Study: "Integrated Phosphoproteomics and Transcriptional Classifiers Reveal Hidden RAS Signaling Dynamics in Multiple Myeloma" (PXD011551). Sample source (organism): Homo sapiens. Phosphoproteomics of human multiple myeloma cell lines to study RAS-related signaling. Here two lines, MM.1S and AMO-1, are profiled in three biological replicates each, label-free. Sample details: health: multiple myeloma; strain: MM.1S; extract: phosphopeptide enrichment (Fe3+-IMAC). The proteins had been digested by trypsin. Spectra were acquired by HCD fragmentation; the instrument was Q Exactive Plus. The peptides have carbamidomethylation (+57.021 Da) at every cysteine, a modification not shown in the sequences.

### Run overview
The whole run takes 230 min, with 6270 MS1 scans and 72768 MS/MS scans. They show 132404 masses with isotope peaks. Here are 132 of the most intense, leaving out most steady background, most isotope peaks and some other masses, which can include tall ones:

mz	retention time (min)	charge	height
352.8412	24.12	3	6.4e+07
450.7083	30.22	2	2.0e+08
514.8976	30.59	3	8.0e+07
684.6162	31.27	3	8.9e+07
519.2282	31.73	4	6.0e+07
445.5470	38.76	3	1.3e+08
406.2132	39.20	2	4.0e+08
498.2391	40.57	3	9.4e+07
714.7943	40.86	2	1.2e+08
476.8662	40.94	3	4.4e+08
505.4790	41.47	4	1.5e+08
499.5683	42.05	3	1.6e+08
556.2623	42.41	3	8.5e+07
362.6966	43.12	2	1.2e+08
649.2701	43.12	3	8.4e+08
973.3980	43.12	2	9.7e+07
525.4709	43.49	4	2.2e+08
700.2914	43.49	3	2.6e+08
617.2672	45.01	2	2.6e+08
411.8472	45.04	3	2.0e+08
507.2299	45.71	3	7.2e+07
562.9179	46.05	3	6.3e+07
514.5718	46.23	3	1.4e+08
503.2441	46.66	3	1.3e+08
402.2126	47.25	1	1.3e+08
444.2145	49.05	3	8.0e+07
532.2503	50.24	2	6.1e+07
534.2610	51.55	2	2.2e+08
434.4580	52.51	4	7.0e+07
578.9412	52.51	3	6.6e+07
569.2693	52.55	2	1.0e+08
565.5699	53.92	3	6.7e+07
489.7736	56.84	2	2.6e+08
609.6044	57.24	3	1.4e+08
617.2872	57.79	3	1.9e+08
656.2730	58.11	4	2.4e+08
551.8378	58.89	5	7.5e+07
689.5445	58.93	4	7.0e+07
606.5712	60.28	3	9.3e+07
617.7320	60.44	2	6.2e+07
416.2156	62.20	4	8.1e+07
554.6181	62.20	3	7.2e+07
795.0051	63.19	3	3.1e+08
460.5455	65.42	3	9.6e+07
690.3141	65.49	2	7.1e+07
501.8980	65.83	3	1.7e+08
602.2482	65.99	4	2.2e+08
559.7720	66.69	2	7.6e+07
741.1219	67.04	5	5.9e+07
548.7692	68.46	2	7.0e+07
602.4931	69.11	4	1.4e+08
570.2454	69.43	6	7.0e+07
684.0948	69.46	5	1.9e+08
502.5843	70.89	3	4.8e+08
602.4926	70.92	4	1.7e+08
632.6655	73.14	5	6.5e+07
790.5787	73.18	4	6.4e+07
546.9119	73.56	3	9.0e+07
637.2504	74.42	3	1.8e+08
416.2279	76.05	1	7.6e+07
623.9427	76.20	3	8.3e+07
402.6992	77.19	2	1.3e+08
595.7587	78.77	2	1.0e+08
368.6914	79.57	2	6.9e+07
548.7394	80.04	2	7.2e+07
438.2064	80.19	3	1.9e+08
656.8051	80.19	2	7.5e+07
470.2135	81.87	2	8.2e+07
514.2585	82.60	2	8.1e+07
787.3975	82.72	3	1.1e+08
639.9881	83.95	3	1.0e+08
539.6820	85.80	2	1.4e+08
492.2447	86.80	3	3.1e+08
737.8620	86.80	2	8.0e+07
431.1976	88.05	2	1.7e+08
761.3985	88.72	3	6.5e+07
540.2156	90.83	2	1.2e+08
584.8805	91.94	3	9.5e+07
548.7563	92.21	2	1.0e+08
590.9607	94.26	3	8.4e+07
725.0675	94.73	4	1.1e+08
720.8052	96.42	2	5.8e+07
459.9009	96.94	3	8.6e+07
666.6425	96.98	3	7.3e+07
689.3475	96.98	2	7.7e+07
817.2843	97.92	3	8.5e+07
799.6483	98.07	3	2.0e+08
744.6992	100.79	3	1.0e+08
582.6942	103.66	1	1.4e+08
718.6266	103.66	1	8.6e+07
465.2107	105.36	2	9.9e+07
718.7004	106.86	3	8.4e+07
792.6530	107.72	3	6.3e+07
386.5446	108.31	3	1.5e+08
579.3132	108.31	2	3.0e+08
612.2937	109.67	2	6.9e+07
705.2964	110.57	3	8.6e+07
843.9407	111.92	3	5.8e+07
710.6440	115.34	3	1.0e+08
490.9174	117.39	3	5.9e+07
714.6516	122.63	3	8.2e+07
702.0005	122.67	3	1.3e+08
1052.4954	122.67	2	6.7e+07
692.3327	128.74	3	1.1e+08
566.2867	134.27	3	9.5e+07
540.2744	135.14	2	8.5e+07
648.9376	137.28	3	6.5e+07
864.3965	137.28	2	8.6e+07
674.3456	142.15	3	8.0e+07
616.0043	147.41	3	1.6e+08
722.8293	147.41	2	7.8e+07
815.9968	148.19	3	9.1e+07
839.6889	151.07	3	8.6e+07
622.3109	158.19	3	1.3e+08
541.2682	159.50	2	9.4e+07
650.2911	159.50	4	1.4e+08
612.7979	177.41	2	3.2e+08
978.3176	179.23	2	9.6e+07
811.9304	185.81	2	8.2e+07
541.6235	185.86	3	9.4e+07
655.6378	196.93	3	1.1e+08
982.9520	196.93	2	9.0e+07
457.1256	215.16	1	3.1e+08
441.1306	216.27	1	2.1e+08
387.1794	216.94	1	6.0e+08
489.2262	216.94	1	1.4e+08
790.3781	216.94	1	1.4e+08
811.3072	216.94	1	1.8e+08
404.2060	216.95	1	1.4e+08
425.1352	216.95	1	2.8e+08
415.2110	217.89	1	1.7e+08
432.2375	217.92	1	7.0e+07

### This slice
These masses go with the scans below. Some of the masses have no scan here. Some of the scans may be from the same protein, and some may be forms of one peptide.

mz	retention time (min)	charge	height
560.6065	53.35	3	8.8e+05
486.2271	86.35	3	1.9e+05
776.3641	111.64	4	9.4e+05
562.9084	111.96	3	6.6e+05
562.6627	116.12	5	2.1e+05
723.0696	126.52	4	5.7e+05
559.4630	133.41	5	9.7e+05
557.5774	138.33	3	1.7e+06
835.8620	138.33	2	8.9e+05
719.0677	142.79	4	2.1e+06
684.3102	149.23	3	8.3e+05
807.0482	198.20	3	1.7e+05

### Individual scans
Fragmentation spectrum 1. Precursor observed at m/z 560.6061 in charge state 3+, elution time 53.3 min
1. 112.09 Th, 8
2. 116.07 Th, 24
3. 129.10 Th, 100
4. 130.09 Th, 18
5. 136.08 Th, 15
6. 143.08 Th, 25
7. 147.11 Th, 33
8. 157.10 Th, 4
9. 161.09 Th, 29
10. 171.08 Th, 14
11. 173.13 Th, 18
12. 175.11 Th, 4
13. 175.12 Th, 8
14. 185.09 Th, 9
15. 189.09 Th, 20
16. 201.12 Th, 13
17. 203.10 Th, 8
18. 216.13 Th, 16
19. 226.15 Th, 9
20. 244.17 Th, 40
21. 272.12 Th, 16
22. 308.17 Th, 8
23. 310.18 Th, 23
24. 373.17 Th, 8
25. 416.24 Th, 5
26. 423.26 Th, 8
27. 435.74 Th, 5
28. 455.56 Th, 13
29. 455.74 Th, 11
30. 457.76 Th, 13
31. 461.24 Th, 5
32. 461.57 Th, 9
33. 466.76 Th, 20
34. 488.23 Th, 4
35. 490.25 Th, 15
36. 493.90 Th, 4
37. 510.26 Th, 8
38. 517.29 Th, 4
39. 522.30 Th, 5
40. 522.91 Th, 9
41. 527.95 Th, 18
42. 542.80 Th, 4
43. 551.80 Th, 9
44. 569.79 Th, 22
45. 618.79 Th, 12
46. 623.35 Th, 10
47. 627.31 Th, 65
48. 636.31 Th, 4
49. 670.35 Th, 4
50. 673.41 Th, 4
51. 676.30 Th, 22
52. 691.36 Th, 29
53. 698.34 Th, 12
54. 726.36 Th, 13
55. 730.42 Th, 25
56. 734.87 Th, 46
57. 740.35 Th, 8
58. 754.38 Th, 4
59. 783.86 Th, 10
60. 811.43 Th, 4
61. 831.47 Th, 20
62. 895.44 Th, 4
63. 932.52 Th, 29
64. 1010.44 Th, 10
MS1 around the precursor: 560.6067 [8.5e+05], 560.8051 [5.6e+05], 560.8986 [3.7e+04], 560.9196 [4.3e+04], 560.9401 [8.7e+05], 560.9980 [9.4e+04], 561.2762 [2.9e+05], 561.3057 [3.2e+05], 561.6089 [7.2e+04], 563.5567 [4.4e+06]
Matched peaks:
* 147.11 = y(1) +K
* 244.17 = y(2) +P
* 618.79 = y(10)++
* 676.30 = y(11)++ +D
* 740.35 = y(12)++ +K
* 493.90 = y(12)+++
* 783.86 = y(13)++ +S
* 522.91 = y(13)+++
* 201.12 = b(2) +LS
* 129.10 = y(1)-H2O
* 130.09 = y(1)-NH3
* 226.15 = y(2)-H2O
* 157.10 = y(3)-H3PO4++
* 754.38 = y(7)-H3PO4
* 455.74 = y(8)-H3PO4++
* 569.79 = y(10)-H3PO4++
* 627.31 = y(11)-H3PO4++
* 691.36 = y(12)-H3PO4++
* 734.87 = y(13)-H3PO4++
* 811.43 = b(7)-NH3
* 173.13 = a(2)
* 527.95 = p-H3PO4+++
* 112.09 = Imm-R-NH3
Candidate: LSKDLDRPESQS[Phospho]PK
Match confidence: 0.85
Alternatives: LSKDLDRPES[Phospho]QSPK (confidence 0.10)
Too few site-determining ions to place the modification firmly.
Likely also present: STTTGHLIYK (2+, m/z 560.80): b(2) 189.09, y(2) 310.18, y(3) 423.26, y(5) 673.41, b(7) 698.34, y(6) 730.42, y(7) 831.47, y(8) 932.52

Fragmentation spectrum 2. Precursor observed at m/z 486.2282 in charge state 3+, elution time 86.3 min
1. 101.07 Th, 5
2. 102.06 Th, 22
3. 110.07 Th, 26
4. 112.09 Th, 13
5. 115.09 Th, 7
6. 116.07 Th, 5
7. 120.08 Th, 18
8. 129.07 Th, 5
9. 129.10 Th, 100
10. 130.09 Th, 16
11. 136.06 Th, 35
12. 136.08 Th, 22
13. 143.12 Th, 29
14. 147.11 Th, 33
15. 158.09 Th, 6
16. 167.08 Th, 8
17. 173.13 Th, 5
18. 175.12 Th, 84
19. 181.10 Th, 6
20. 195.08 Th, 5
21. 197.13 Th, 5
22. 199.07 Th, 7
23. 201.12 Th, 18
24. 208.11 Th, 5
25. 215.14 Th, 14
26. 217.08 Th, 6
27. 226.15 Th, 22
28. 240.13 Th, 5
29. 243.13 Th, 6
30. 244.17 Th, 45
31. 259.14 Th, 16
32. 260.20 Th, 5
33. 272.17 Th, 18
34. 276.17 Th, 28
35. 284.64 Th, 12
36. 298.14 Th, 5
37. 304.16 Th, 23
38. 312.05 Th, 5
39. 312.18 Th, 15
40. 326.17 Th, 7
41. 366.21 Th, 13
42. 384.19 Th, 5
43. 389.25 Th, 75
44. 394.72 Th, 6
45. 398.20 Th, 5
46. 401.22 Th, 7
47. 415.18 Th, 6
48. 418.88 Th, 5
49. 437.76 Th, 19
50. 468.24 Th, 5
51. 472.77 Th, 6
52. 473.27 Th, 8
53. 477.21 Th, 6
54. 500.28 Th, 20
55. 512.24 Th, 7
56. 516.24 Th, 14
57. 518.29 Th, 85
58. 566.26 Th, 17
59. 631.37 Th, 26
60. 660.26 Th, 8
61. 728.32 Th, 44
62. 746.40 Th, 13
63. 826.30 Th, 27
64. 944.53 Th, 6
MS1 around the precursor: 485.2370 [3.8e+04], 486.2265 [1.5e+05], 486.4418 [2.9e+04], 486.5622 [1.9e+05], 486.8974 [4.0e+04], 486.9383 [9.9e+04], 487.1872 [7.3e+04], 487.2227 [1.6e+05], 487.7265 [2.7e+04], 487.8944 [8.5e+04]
Matched peaks:
* 175.12 = y(1) +R
* 276.17 = y(2) +T
* 389.25 = y(3) +I
* 518.29 = y(4) +E
* 631.37 = y(5) +I
* 746.40 = y(6) +D
* 826.30 = b(7)
* 158.09 = y(1)-NH3
* 259.14 = y(2)-NH3
* 500.28 = y(4)-H2O
* 384.19 = b(4)-H3PO4
* 512.24 = b(5)-H3PO4
* 728.32 = b(7)-H3PO4
* 101.07 = Imm-Q
* 102.06 = Imm-E
* 112.09 = Imm-R-NH3
Candidate: KGES[Phospho]QTDIEITR
Match confidence: 0.85
Alternatives: KGESQT[Phospho]DIEITR (confidence 0.10)
Too few site-determining ions to place the modification firmly.

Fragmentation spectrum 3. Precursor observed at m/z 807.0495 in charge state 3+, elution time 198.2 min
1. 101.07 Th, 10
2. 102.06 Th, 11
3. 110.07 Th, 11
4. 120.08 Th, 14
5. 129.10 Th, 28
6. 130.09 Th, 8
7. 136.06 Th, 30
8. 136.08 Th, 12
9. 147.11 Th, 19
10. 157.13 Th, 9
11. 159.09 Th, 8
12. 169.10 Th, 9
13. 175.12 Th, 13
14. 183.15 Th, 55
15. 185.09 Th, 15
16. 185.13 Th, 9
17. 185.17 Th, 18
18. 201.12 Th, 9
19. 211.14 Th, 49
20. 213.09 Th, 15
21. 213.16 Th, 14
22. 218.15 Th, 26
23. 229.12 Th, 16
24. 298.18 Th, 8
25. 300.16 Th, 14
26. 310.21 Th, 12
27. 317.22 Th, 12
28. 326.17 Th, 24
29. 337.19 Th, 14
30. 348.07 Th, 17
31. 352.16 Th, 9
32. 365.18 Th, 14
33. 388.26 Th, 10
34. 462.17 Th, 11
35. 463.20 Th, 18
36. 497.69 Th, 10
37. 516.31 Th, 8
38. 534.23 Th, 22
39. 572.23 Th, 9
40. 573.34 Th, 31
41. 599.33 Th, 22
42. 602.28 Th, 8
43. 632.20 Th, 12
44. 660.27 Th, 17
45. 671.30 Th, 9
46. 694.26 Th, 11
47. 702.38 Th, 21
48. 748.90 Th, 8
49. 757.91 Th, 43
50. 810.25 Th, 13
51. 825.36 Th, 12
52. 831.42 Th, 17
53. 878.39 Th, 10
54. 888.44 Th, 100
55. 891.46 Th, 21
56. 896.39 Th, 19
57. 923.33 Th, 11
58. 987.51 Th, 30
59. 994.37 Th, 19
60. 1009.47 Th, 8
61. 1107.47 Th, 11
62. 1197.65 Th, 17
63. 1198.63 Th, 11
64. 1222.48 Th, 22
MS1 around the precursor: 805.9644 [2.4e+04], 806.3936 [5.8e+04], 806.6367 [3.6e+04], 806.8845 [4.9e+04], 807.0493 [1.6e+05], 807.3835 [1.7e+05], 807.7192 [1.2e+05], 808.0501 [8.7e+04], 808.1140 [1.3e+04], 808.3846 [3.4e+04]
Matched peaks:
* 147.11 = y(1) +K
* 218.15 = y(2) +A
* 317.22 = y(3) +V
* 388.26 = y(4) +A
* 573.34 = y(7) +GGA
* 702.38 = y(8) +E
* 831.42 = y(9) +E
* 888.44 = y(10) +G
* 987.51 = y(11) +V
* 1197.65 = y(13) +PL
* 599.33 = y(13)++
* 748.90 = y(16)++ +AID
* 810.25 = b(7)
* 923.33 = b(8) +L
* 994.37 = b(9) +A
* 1222.48 = b(11) +ID
* 129.10 = y(1)-H2O
* 130.09 = y(1)-NH3
* 201.12 = y(2)-NH3
* 632.20 = b(6)-H2O
* 825.36 = b(8)-H3PO4
* 896.39 = b(9)-H3PO4
* 1009.47 = b(10)-H3PO4
* 102.06 = a(1)
* 157.13 = internal-LA-CO
* 183.15 = internal-PL-CO
* 185.09 = internal-DP-CO
* 185.13 = internal-LA
* 185.17 = internal-LV-CO
* 211.14 = internal-PL
* 213.09 = internal-DP
* 213.16 = internal-LV
* 229.12 = internal-ID
* 300.16 = internal-AID
* 310.21 = internal-PLV
* 326.17 = internal-IDP
* 101.07 = Imm-Q
Candidate: EPGS[Phospho]QACLAIDPLVGEEGGAAVAK
Match confidence: 0.98

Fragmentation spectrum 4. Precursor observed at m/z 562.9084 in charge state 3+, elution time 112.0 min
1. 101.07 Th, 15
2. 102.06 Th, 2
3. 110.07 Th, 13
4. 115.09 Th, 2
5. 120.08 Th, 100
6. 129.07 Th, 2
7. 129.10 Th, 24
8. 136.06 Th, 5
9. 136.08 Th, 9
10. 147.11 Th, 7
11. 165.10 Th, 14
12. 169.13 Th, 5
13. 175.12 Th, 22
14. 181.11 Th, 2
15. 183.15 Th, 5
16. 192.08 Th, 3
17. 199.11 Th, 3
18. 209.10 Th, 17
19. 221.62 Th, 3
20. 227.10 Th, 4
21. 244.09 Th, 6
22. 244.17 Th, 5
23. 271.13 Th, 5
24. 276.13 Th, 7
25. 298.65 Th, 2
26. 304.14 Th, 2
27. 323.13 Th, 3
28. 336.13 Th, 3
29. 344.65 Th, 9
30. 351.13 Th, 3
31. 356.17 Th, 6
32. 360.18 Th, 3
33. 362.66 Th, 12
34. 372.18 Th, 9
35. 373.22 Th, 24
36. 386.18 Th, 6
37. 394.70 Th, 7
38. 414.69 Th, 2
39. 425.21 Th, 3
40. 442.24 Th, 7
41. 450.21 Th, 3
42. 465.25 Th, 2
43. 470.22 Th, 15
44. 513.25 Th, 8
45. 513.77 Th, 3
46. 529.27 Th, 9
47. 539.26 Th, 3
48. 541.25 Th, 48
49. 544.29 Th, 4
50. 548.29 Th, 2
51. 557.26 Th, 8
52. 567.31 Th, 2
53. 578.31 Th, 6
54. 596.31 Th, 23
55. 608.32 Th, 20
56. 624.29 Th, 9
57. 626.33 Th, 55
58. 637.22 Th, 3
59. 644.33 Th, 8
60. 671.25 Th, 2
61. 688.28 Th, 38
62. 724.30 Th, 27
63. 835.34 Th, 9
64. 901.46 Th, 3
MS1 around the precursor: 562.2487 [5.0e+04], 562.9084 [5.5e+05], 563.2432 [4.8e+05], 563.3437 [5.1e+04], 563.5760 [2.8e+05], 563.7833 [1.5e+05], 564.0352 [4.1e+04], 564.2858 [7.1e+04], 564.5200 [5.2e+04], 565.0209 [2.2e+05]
Matched peaks:
* 175.12 = y(1) +R
* 373.22 = y(3) +PT
* 724.30 = y(6) +PSS[Phospho]
* 362.66 = y(6)++
* 209.10 = b(2) +AH
* 356.17 = b(3) +F
* 470.22 = b(4) +N
* 541.25 = b(5) +A
* 271.13 = b(5)++
* 688.28 = b(6) +M[Oxidation]
* 344.65 = b(6)++
* 442.24 = y(4)-H3PO4
* 221.62 = y(4)-H3PO4++
* 529.27 = y(5)-H3PO4
* 626.33 = y(6)-H3PO4
* 624.29 = b(6)-CH4SO
* 671.25 = b(6)-NH3
* 336.13 = b(6)-NH3++
* 181.11 = a(2)
* 513.25 = a(5)
* 199.11 = internal-PT
* 276.13 = internal-FQ
* 101.07 = Imm-Q
* 110.07 = Imm-H
* 120.08 = Imm-F
Candidate: AHFNAM[Oxidation]FQPSS[Phospho]PTR
Match confidence: 0.98

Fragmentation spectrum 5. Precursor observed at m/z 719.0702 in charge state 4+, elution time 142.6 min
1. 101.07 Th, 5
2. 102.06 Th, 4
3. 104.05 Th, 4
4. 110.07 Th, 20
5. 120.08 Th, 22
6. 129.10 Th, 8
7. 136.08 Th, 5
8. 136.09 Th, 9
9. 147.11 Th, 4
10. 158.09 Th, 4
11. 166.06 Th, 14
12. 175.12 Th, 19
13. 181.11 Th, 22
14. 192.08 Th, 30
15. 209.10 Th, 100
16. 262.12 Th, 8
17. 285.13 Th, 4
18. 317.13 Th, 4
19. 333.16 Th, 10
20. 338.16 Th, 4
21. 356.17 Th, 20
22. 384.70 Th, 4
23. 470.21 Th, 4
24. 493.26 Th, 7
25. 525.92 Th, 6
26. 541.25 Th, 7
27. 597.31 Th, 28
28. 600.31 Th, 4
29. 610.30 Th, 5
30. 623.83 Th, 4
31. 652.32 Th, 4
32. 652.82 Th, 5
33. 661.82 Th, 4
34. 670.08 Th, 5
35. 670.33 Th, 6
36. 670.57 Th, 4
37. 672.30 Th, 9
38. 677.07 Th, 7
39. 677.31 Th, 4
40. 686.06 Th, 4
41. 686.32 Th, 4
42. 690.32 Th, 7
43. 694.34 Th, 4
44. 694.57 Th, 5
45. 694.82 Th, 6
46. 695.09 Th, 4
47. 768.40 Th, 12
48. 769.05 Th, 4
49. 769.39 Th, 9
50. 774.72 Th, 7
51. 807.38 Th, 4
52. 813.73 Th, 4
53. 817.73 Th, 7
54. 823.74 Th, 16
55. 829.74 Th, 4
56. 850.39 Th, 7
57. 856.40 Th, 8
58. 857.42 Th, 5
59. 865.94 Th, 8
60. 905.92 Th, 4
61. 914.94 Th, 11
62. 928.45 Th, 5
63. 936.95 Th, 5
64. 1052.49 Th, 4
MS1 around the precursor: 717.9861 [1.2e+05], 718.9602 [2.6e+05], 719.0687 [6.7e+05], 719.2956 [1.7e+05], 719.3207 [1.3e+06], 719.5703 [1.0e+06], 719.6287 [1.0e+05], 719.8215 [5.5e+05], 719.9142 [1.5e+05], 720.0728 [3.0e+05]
Compared with scan 4, this peptide measures about 1186.55 Da heavier. Recurring here: that scan's b(2), b(3), b(4), b(5) and y(1).
Matched peaks:
* 175.12 = y(1) +R
* 597.31 = y(5)
* 525.92 = y(13)+++
* 209.10 = b(2) +AH
* 356.17 = b(3) +F
* 470.21 = b(4) +N
* 541.25 = b(5) +A
* 672.30 = b(6) +M
* 158.09 = y(1)-NH3
* 914.94 = y(16)-H3PO4++
* 1052.49 = y(18)-H3PO4++
* 338.16 = b(3)-H2O
* 181.11 = a(2)
* 694.57 = p-H3PO4++++
* 262.12 = internal-FN
* 285.13 = internal-HF
* 317.13 = internal-NAM
* 333.16 = internal-FNA
* 101.07 = Imm-Q
* 104.05 = Imm-M
* 110.07 = Imm-H
* 120.08 = Imm-F
* 694.82 = p-H3PO4++++ iso1
Candidate: AHFNAMFQPSS[Phospho]PTRRPGFS[Phospho]PTSHR
Match confidence: 0.50
Alternatives: AHFNAMFQPS[Phospho]SPTRRPGFS[Phospho]PTSHR (confidence 0.15); AHFNAMFQPS[Phospho]S[Phospho]PTRRPGFSPTSHR (confidence 0.10)
Too few site-determining ions to place the modification firmly.

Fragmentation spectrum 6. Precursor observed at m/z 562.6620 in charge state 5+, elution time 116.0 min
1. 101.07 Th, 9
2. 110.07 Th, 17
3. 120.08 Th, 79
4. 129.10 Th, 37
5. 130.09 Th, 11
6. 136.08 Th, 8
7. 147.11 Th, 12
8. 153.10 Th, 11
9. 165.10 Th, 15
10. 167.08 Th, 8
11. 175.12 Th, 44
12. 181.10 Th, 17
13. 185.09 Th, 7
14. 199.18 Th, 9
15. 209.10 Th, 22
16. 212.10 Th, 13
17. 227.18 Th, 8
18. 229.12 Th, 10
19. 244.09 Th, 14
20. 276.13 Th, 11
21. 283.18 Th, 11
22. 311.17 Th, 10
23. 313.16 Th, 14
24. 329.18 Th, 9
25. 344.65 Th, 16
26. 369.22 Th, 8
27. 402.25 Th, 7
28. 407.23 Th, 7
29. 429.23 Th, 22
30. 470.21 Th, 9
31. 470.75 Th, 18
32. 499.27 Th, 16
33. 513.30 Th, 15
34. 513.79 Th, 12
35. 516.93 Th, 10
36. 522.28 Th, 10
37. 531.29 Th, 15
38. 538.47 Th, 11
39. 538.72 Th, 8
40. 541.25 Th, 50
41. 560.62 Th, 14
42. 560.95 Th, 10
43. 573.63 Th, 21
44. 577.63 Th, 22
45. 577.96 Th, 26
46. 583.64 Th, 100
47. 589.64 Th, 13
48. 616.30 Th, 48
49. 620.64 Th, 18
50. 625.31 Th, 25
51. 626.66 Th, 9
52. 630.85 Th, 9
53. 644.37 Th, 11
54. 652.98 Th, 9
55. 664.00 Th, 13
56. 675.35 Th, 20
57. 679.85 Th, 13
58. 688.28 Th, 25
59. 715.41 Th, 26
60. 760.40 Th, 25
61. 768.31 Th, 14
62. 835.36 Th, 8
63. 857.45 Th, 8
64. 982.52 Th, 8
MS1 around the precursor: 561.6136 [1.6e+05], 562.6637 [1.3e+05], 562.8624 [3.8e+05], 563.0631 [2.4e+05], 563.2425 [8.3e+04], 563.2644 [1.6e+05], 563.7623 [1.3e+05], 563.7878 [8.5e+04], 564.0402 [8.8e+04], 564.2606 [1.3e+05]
Matched peaks:
* 175.12 = y(1) +R
* 499.27 = y(13)+++
* 616.30 = y(16)+++ +PSS[Phospho]
* 209.10 = b(2) +AH
* 470.21 = b(4) +FN
* 541.25 = b(5) +A
* 688.28 = b(6) +M[Oxidation]
* 344.65 = b(6)++
* 835.36 = b(7) +F
* 101.07 = Imm-Q
* 110.07 = Imm-H
* 120.08 = Imm-F
Candidate: AHFNAM[Oxidation]FQPSS[Phospho]PTRRPGFSPTSHR
Match confidence: 0.50
Alternatives: AHFNAM[Oxidation]FQPSSPTRRPGFS[Phospho]PTSHR (confidence 0.15); AHFNAM[Oxidation]FQPS[Phospho]SPTRRPGFSPTSHR (confidence 0.10)
Too few site-determining ions to place the modification firmly.

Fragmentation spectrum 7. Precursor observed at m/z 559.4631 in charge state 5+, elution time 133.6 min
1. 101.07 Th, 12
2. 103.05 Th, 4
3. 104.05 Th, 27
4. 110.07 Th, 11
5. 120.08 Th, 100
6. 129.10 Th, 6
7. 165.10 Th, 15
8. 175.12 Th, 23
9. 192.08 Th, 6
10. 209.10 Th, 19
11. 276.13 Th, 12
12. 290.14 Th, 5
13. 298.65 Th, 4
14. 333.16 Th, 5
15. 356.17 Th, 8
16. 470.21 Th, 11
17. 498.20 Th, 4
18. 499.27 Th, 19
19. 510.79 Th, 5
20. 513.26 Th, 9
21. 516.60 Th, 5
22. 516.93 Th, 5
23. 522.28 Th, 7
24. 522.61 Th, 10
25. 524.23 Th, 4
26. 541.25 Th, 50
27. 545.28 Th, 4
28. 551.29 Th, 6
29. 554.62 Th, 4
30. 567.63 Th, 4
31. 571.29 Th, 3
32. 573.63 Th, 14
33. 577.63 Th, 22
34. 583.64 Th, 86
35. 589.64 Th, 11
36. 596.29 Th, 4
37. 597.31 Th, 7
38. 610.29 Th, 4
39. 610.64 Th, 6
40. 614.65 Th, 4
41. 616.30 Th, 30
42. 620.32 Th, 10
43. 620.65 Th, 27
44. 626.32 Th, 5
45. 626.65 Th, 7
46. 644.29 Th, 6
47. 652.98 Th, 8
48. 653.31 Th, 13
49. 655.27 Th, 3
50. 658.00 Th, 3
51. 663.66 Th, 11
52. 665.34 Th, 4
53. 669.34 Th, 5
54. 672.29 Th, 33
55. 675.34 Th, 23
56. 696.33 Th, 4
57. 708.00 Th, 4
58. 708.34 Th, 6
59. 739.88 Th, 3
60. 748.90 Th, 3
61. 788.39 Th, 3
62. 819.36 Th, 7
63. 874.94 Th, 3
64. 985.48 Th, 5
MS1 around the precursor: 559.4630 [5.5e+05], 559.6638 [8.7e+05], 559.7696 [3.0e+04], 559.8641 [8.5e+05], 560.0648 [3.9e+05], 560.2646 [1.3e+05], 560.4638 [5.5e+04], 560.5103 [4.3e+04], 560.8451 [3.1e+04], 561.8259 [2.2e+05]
Compared with scan 4, the neutral mass is about 1106.58 Da heavier. The peaks in common include scan 4's b(2), b(3), b(4), b(5) and y(1).
Matched peaks:
* 175.12 = y(1) +R
* 597.31 = y(5)
* 985.48 = y(9)
* 571.29 = y(10)++ +R
* 499.27 = y(13)+++ +PTR
* 616.30 = y(16)+++ +PSS[Phospho]
* 708.00 = y(18)+++ +FQ
* 209.10 = b(2) +AH
* 356.17 = b(3) +F
* 470.21 = b(4) +N
* 541.25 = b(5) +A
* 672.29 = b(6) +M
* 819.36 = b(7) +F
* 739.88 = y(13)-NH3++
* 874.94 = y(16)-H3PO4++
* 524.23 = b(5)-NH3
* 655.27 = b(6)-NH3
* 513.26 = a(5)
* 644.29 = a(6)
* 276.13 = internal-FQ
* 333.16 = internal-FNA
* 101.07 = Imm-Q
* 104.05 = Imm-M
* 110.07 = Imm-H
* 120.08 = Imm-F
* 708.34 = y(18)+++ iso1
Candidate: AHFNAMFQPSS[Phospho]PTRRPGFSPTSHR
Match confidence: 0.60
Alternatives: AHFNAMFQPS[Phospho]SPTRRPGFSPTSHR (confidence 0.20); AHFNAMFQPSSPTRRPGFS[Phospho]PTSHR (confidence 0.10); AHFNAMFQPSSPT[Phospho]RRPGFSPTSHR (confidence 0.10)
Too few site-determining ions to place the modification firmly.

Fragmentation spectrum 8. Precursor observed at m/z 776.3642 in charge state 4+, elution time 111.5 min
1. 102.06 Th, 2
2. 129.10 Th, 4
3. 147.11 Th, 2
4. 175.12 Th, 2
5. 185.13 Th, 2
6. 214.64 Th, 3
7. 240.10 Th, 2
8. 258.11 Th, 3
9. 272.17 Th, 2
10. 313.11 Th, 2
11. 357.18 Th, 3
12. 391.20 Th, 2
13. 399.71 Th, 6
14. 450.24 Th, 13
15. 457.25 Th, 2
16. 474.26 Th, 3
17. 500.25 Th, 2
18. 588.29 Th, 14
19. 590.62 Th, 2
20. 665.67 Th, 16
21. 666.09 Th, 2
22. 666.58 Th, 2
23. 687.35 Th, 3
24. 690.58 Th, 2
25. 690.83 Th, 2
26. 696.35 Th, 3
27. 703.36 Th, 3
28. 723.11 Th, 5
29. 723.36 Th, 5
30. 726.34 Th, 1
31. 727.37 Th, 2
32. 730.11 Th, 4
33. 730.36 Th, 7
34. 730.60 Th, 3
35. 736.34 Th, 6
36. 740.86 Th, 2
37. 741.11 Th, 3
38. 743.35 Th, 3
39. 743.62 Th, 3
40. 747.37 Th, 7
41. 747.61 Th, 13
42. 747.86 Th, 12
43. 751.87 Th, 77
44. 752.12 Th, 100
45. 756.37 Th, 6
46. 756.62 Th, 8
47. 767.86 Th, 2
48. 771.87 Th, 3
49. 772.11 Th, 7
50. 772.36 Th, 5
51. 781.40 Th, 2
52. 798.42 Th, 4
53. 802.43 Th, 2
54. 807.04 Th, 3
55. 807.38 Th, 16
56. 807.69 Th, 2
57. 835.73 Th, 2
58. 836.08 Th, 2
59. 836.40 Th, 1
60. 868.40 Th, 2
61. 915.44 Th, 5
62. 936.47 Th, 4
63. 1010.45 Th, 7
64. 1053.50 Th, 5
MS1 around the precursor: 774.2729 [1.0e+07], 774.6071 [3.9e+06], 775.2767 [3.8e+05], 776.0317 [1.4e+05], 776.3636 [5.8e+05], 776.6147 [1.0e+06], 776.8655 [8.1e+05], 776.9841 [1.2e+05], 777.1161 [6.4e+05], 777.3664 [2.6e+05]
Matched peaks:
* 175.12 = y(1) +R
* 272.17 = y(2) +P
* 214.64 = y(3)++ +R
* 798.42 = y(7)
* 399.71 = y(7)++
* 450.24 = y(8)++ +T
* 588.29 = y(10)++ +FE
* 807.38 = y(14)++
* 590.62 = y(15)+++ +R
* 665.67 = y(17)+++ +PK
* 868.40 = y(22)+++
* 690.58 = y(23)++++ +R
* 747.61 = y(25)++++ +LD
* 500.25 = b(4)
* 726.34 = b(6) +PE
* 781.40 = y(7)-NH3
* 391.20 = y(7)-NH3++
* 1010.45 = b(9)-H3PO4
* 696.35 = b(12)-H3PO4++
* 736.34 = b(12)-H2O++
* 915.44 = b(16)-H3PO4++
* 1053.50 = b(18)-H3PO4++
* 751.87 = p-H3PO4++++
* 772.11 = p-NH3++++
* 102.06 = Imm-E
* 690.83 = y(23)++++ iso1
* 747.86 = y(25)++++ iso1
* 752.12 = p-H3PO4++++ iso1
* 772.36 = p-NH3++++ iso1
Candidate: DLDRPESQS[Phospho]PKRPPEDFETPSGERPR
Match confidence: 0.70
Alternatives: DLDRPES[Phospho]QSPKRPPEDFETPSGERPR (confidence 0.20)
Too few site-determining ions to place the modification firmly.

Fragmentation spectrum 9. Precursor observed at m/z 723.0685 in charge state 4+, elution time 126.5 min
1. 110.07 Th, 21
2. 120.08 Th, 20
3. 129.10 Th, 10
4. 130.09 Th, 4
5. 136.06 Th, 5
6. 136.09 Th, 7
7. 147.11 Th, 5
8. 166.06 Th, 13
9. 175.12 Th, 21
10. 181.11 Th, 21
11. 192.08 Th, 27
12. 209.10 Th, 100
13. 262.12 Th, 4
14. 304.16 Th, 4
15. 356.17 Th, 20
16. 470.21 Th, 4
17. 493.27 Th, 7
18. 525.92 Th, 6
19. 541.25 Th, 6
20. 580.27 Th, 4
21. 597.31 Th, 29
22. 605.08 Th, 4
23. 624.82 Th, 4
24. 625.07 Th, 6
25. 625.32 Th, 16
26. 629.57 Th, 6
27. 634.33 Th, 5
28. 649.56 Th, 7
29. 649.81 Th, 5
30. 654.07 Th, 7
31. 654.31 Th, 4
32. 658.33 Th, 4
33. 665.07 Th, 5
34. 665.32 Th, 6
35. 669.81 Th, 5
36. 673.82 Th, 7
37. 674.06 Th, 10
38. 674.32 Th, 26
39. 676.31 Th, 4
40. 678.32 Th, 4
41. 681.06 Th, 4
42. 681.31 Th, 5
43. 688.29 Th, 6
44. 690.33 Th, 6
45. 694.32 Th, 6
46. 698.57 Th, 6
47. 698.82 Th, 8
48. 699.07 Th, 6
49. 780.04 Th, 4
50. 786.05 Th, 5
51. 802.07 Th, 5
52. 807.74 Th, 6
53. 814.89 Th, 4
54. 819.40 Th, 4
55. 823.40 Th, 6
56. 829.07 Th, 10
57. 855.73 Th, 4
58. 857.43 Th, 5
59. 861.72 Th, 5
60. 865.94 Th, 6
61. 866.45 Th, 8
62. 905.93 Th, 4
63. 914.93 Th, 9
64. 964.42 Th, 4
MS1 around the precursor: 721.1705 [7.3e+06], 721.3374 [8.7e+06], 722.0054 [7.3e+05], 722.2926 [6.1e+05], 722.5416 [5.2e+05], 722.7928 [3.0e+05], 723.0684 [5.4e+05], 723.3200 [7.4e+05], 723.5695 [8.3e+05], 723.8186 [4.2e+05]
Relative to scan 4, this peptide measures about 1202.54 Da heavier. Recurring here: that scan's b(2), b(3), b(4), b(5), b(6) and y(1).
Matched peaks:
* 175.12 = y(1) +R
* 597.31 = y(5)
* 525.92 = y(13)+++
* 209.10 = b(2) +AH
* 356.17 = b(3) +F
* 470.21 = b(4) +N
* 541.25 = b(5) +A
* 688.29 = b(6) +M[Oxidation]
* 914.93 = y(16)-H3PO4++
* 181.11 = a(2)
* 698.57 = p-H3PO4++++
* 262.12 = internal-FN
* 110.07 = Imm-H
* 120.08 = Imm-F
* 698.82 = p-H3PO4++++ iso1
* 699.07 = p-H3PO4++++ iso2
Candidate: AHFNAM[Oxidation]FQPSS[Phospho]PTRRPGFS[Phospho]PTSHR
Match confidence: 0.50
Alternatives: AHFNAM[Oxidation]FQPS[Phospho]SPTRRPGFS[Phospho]PTSHR (confidence 0.15); AHFNAM[Oxidation]FQPS[Phospho]S[Phospho]PTRRPGFSPTSHR (confidence 0.10)
Too few site-determining ions to place the modification firmly.

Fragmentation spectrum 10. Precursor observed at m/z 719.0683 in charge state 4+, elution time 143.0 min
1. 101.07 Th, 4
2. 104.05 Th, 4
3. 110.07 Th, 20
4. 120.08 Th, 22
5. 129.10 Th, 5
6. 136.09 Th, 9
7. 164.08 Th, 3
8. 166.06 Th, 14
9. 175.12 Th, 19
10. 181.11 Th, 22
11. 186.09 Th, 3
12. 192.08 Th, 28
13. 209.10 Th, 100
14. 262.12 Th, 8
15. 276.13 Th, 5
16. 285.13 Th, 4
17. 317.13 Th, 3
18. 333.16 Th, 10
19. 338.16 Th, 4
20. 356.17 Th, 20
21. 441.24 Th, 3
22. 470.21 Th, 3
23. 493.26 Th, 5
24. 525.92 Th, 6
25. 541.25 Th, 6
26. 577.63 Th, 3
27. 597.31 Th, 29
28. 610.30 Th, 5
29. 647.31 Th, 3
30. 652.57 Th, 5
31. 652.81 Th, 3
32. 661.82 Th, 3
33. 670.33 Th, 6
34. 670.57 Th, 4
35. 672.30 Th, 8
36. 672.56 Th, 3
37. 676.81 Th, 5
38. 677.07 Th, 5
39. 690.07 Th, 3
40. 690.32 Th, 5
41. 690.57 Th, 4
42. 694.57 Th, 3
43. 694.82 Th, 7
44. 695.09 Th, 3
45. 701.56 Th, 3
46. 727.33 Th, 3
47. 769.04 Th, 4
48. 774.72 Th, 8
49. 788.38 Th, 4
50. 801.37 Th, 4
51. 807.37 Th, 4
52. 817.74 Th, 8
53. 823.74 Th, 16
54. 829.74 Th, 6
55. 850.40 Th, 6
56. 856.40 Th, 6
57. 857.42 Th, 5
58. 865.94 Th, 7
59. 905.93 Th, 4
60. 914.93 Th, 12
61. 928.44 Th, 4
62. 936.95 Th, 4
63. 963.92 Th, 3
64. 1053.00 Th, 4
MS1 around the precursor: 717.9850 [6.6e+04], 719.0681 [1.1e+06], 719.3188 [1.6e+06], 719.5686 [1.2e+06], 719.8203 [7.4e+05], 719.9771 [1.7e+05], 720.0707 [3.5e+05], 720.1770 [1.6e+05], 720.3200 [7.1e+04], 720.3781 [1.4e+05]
Compared with scan 4, the neutral mass is about 1186.54 Da heavier. Shared peaks include that scan's b(2), b(3), b(4), b(5) and y(1).
Matched peaks:
* 175.12 = y(1) +R
* 597.31 = y(5)
* 788.38 = y(13)++
* 525.92 = y(13)+++
* 963.92 = y(16)++ +PSS[Phospho]
* 209.10 = b(2) +AH
* 356.17 = b(3) +F
* 470.21 = b(4) +N
* 541.25 = b(5) +A
* 672.30 = b(6) +M
* 914.93 = y(16)-H3PO4++
* 338.16 = b(3)-H2O
* 181.11 = a(2)
* 694.57 = p-H3PO4++++
* 186.09 = internal-NA
* 262.12 = internal-FN
* 276.13 = internal-FQ
* 285.13 = internal-HF
* 317.13 = internal-NAM
* 333.16 = internal-FNA
* 101.07 = Imm-Q
* 104.05 = Imm-M
* 110.07 = Imm-H
* 120.08 = Imm-F
* 694.82 = p-H3PO4++++ iso1
Candidate: AHFNAMFQPSS[Phospho]PTRRPGFS[Phospho]PTSHR
Match confidence: 0.65
Alternatives: AHFNAMFQPS[Phospho]SPTRRPGFS[Phospho]PTSHR (confidence 0.15)
Too few site-determining ions to place the modification firmly.

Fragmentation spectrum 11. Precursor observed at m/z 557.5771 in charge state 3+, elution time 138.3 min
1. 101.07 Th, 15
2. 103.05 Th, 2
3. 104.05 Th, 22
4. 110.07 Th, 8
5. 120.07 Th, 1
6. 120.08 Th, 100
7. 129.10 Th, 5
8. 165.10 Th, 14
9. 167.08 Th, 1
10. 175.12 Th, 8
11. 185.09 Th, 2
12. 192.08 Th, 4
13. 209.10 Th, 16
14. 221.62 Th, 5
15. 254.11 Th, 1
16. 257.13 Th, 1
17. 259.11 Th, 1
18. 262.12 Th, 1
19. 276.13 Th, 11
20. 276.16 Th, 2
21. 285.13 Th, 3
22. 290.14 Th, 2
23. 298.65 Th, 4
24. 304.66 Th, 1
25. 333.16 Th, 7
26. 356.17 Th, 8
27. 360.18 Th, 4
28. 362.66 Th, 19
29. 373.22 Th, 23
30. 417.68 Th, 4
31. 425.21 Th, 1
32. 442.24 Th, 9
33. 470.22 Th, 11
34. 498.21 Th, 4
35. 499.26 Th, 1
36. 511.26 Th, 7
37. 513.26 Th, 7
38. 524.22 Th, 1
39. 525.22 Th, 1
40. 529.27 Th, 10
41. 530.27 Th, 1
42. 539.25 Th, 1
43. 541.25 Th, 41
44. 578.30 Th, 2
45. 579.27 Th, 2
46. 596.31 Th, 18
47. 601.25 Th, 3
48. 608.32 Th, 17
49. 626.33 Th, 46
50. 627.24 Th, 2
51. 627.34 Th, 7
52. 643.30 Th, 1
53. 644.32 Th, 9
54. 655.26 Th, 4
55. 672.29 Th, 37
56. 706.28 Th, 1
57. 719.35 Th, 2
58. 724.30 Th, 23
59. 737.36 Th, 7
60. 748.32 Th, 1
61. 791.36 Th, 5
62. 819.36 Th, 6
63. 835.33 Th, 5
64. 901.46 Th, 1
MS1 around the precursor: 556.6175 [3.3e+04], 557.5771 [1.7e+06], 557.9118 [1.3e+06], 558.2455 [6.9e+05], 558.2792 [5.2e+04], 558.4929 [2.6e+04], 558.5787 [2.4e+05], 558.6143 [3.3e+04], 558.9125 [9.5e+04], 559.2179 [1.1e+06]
Against scan 4, this peptide measures about 15.99 Da lighter. The peaks in common include that scan's b(2), b(3), b(4), b(5), y(1), y(3), y(6) and y(6)++. Moved by the same mass: scan 4's b(6) to 672.29.
Matched peaks:
* 175.12 = y(1) +R
* 276.16 = y(2) +T
* 373.22 = y(3) +P
* 627.24 = y(5) +SS[Phospho]
* 724.30 = y(6) +P
* 362.66 = y(6)++
* 601.25 = y(10)++
* 209.10 = b(2) +AH
* 356.17 = b(3) +F
* 470.22 = b(4) +N
* 541.25 = b(5) +A
* 672.29 = b(6) +M
* 819.36 = b(7) +F
* 442.24 = y(4)-H3PO4
* 221.62 = y(4)-H3PO4++
* 529.27 = y(5)-H3PO4
* 626.33 = y(6)-H3PO4
* 706.28 = y(6)-H2O
* 835.33 = y(7)-NH3
* 417.68 = y(7)-H2O++
* 901.46 = y(8)-H3PO4
* 524.22 = b(5)-NH3
* 262.12 = b(5)-H2O++
* 655.26 = b(6)-NH3
* 513.26 = a(5)
* 791.36 = a(7)
* 167.08 = internal-PS-H2O
* 185.09 = internal-PS
* 276.13 = internal-FQ
* 285.13 = internal-HF
* 333.16 = internal-FNA
* 101.07 = Imm-Q
* 104.05 = Imm-M
* 110.07 = Imm-H
* 120.08 = Imm-F
Candidate: AHFNAMFQPSS[Phospho]PTR
Match confidence: 0.98

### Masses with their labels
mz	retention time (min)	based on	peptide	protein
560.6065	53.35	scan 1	LSKDLDRPESQS[Phospho]PK (site uncertain)	GTF3C2
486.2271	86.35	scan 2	KGES[Phospho]QTDIEITR (site uncertain)	CCT3
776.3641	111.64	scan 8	DLDRPESQS[Phospho]PKRPPEDFETPSGERPR (site uncertain)	GTF3C2
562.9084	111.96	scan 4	AHFNAM[Oxidation]FQPSS[Phospho]PTR	GTF3C2
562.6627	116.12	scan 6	AHFNAM[Oxidation]FQPSS[Phospho]PTRRPGFSPTSHR (only a guess)	GTF3C2, if the peptide is right
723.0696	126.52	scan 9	AHFNAM[Oxidation]FQPSS[Phospho]PTRRPGFS[Phospho]PTSHR (uncertain)	GTF3C2, if the peptide is right
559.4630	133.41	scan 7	AHFNAMFQPSS[Phospho]PTRRPGFSPTSHR (site uncertain)	GTF3C2
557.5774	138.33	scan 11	AHFNAMFQPSS[Phospho]PTR	GTF3C2
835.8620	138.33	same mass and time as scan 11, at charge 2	AHFNAMFQPSS[Phospho]PTR	GTF3C2
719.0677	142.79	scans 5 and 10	AHFNAMFQPSS[Phospho]PTRRPGFS[Phospho]PTSHR (uncertain)	GTF3C2, if the peptide is right
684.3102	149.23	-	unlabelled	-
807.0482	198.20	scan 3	EPGS[Phospho]QACLAIDPLVGEEGGAAVAK	IL17RA

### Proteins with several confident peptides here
- Scans 1, 4, 7, 8 and 11: 4 peptides of General transcription factor 3C polypeptide 2 (GTF3C2, Q8WUA4). These scans cover residues 156-184 and 883-906 of its 911 residues. Scans 5, 6, 9 and 10 may belong here too.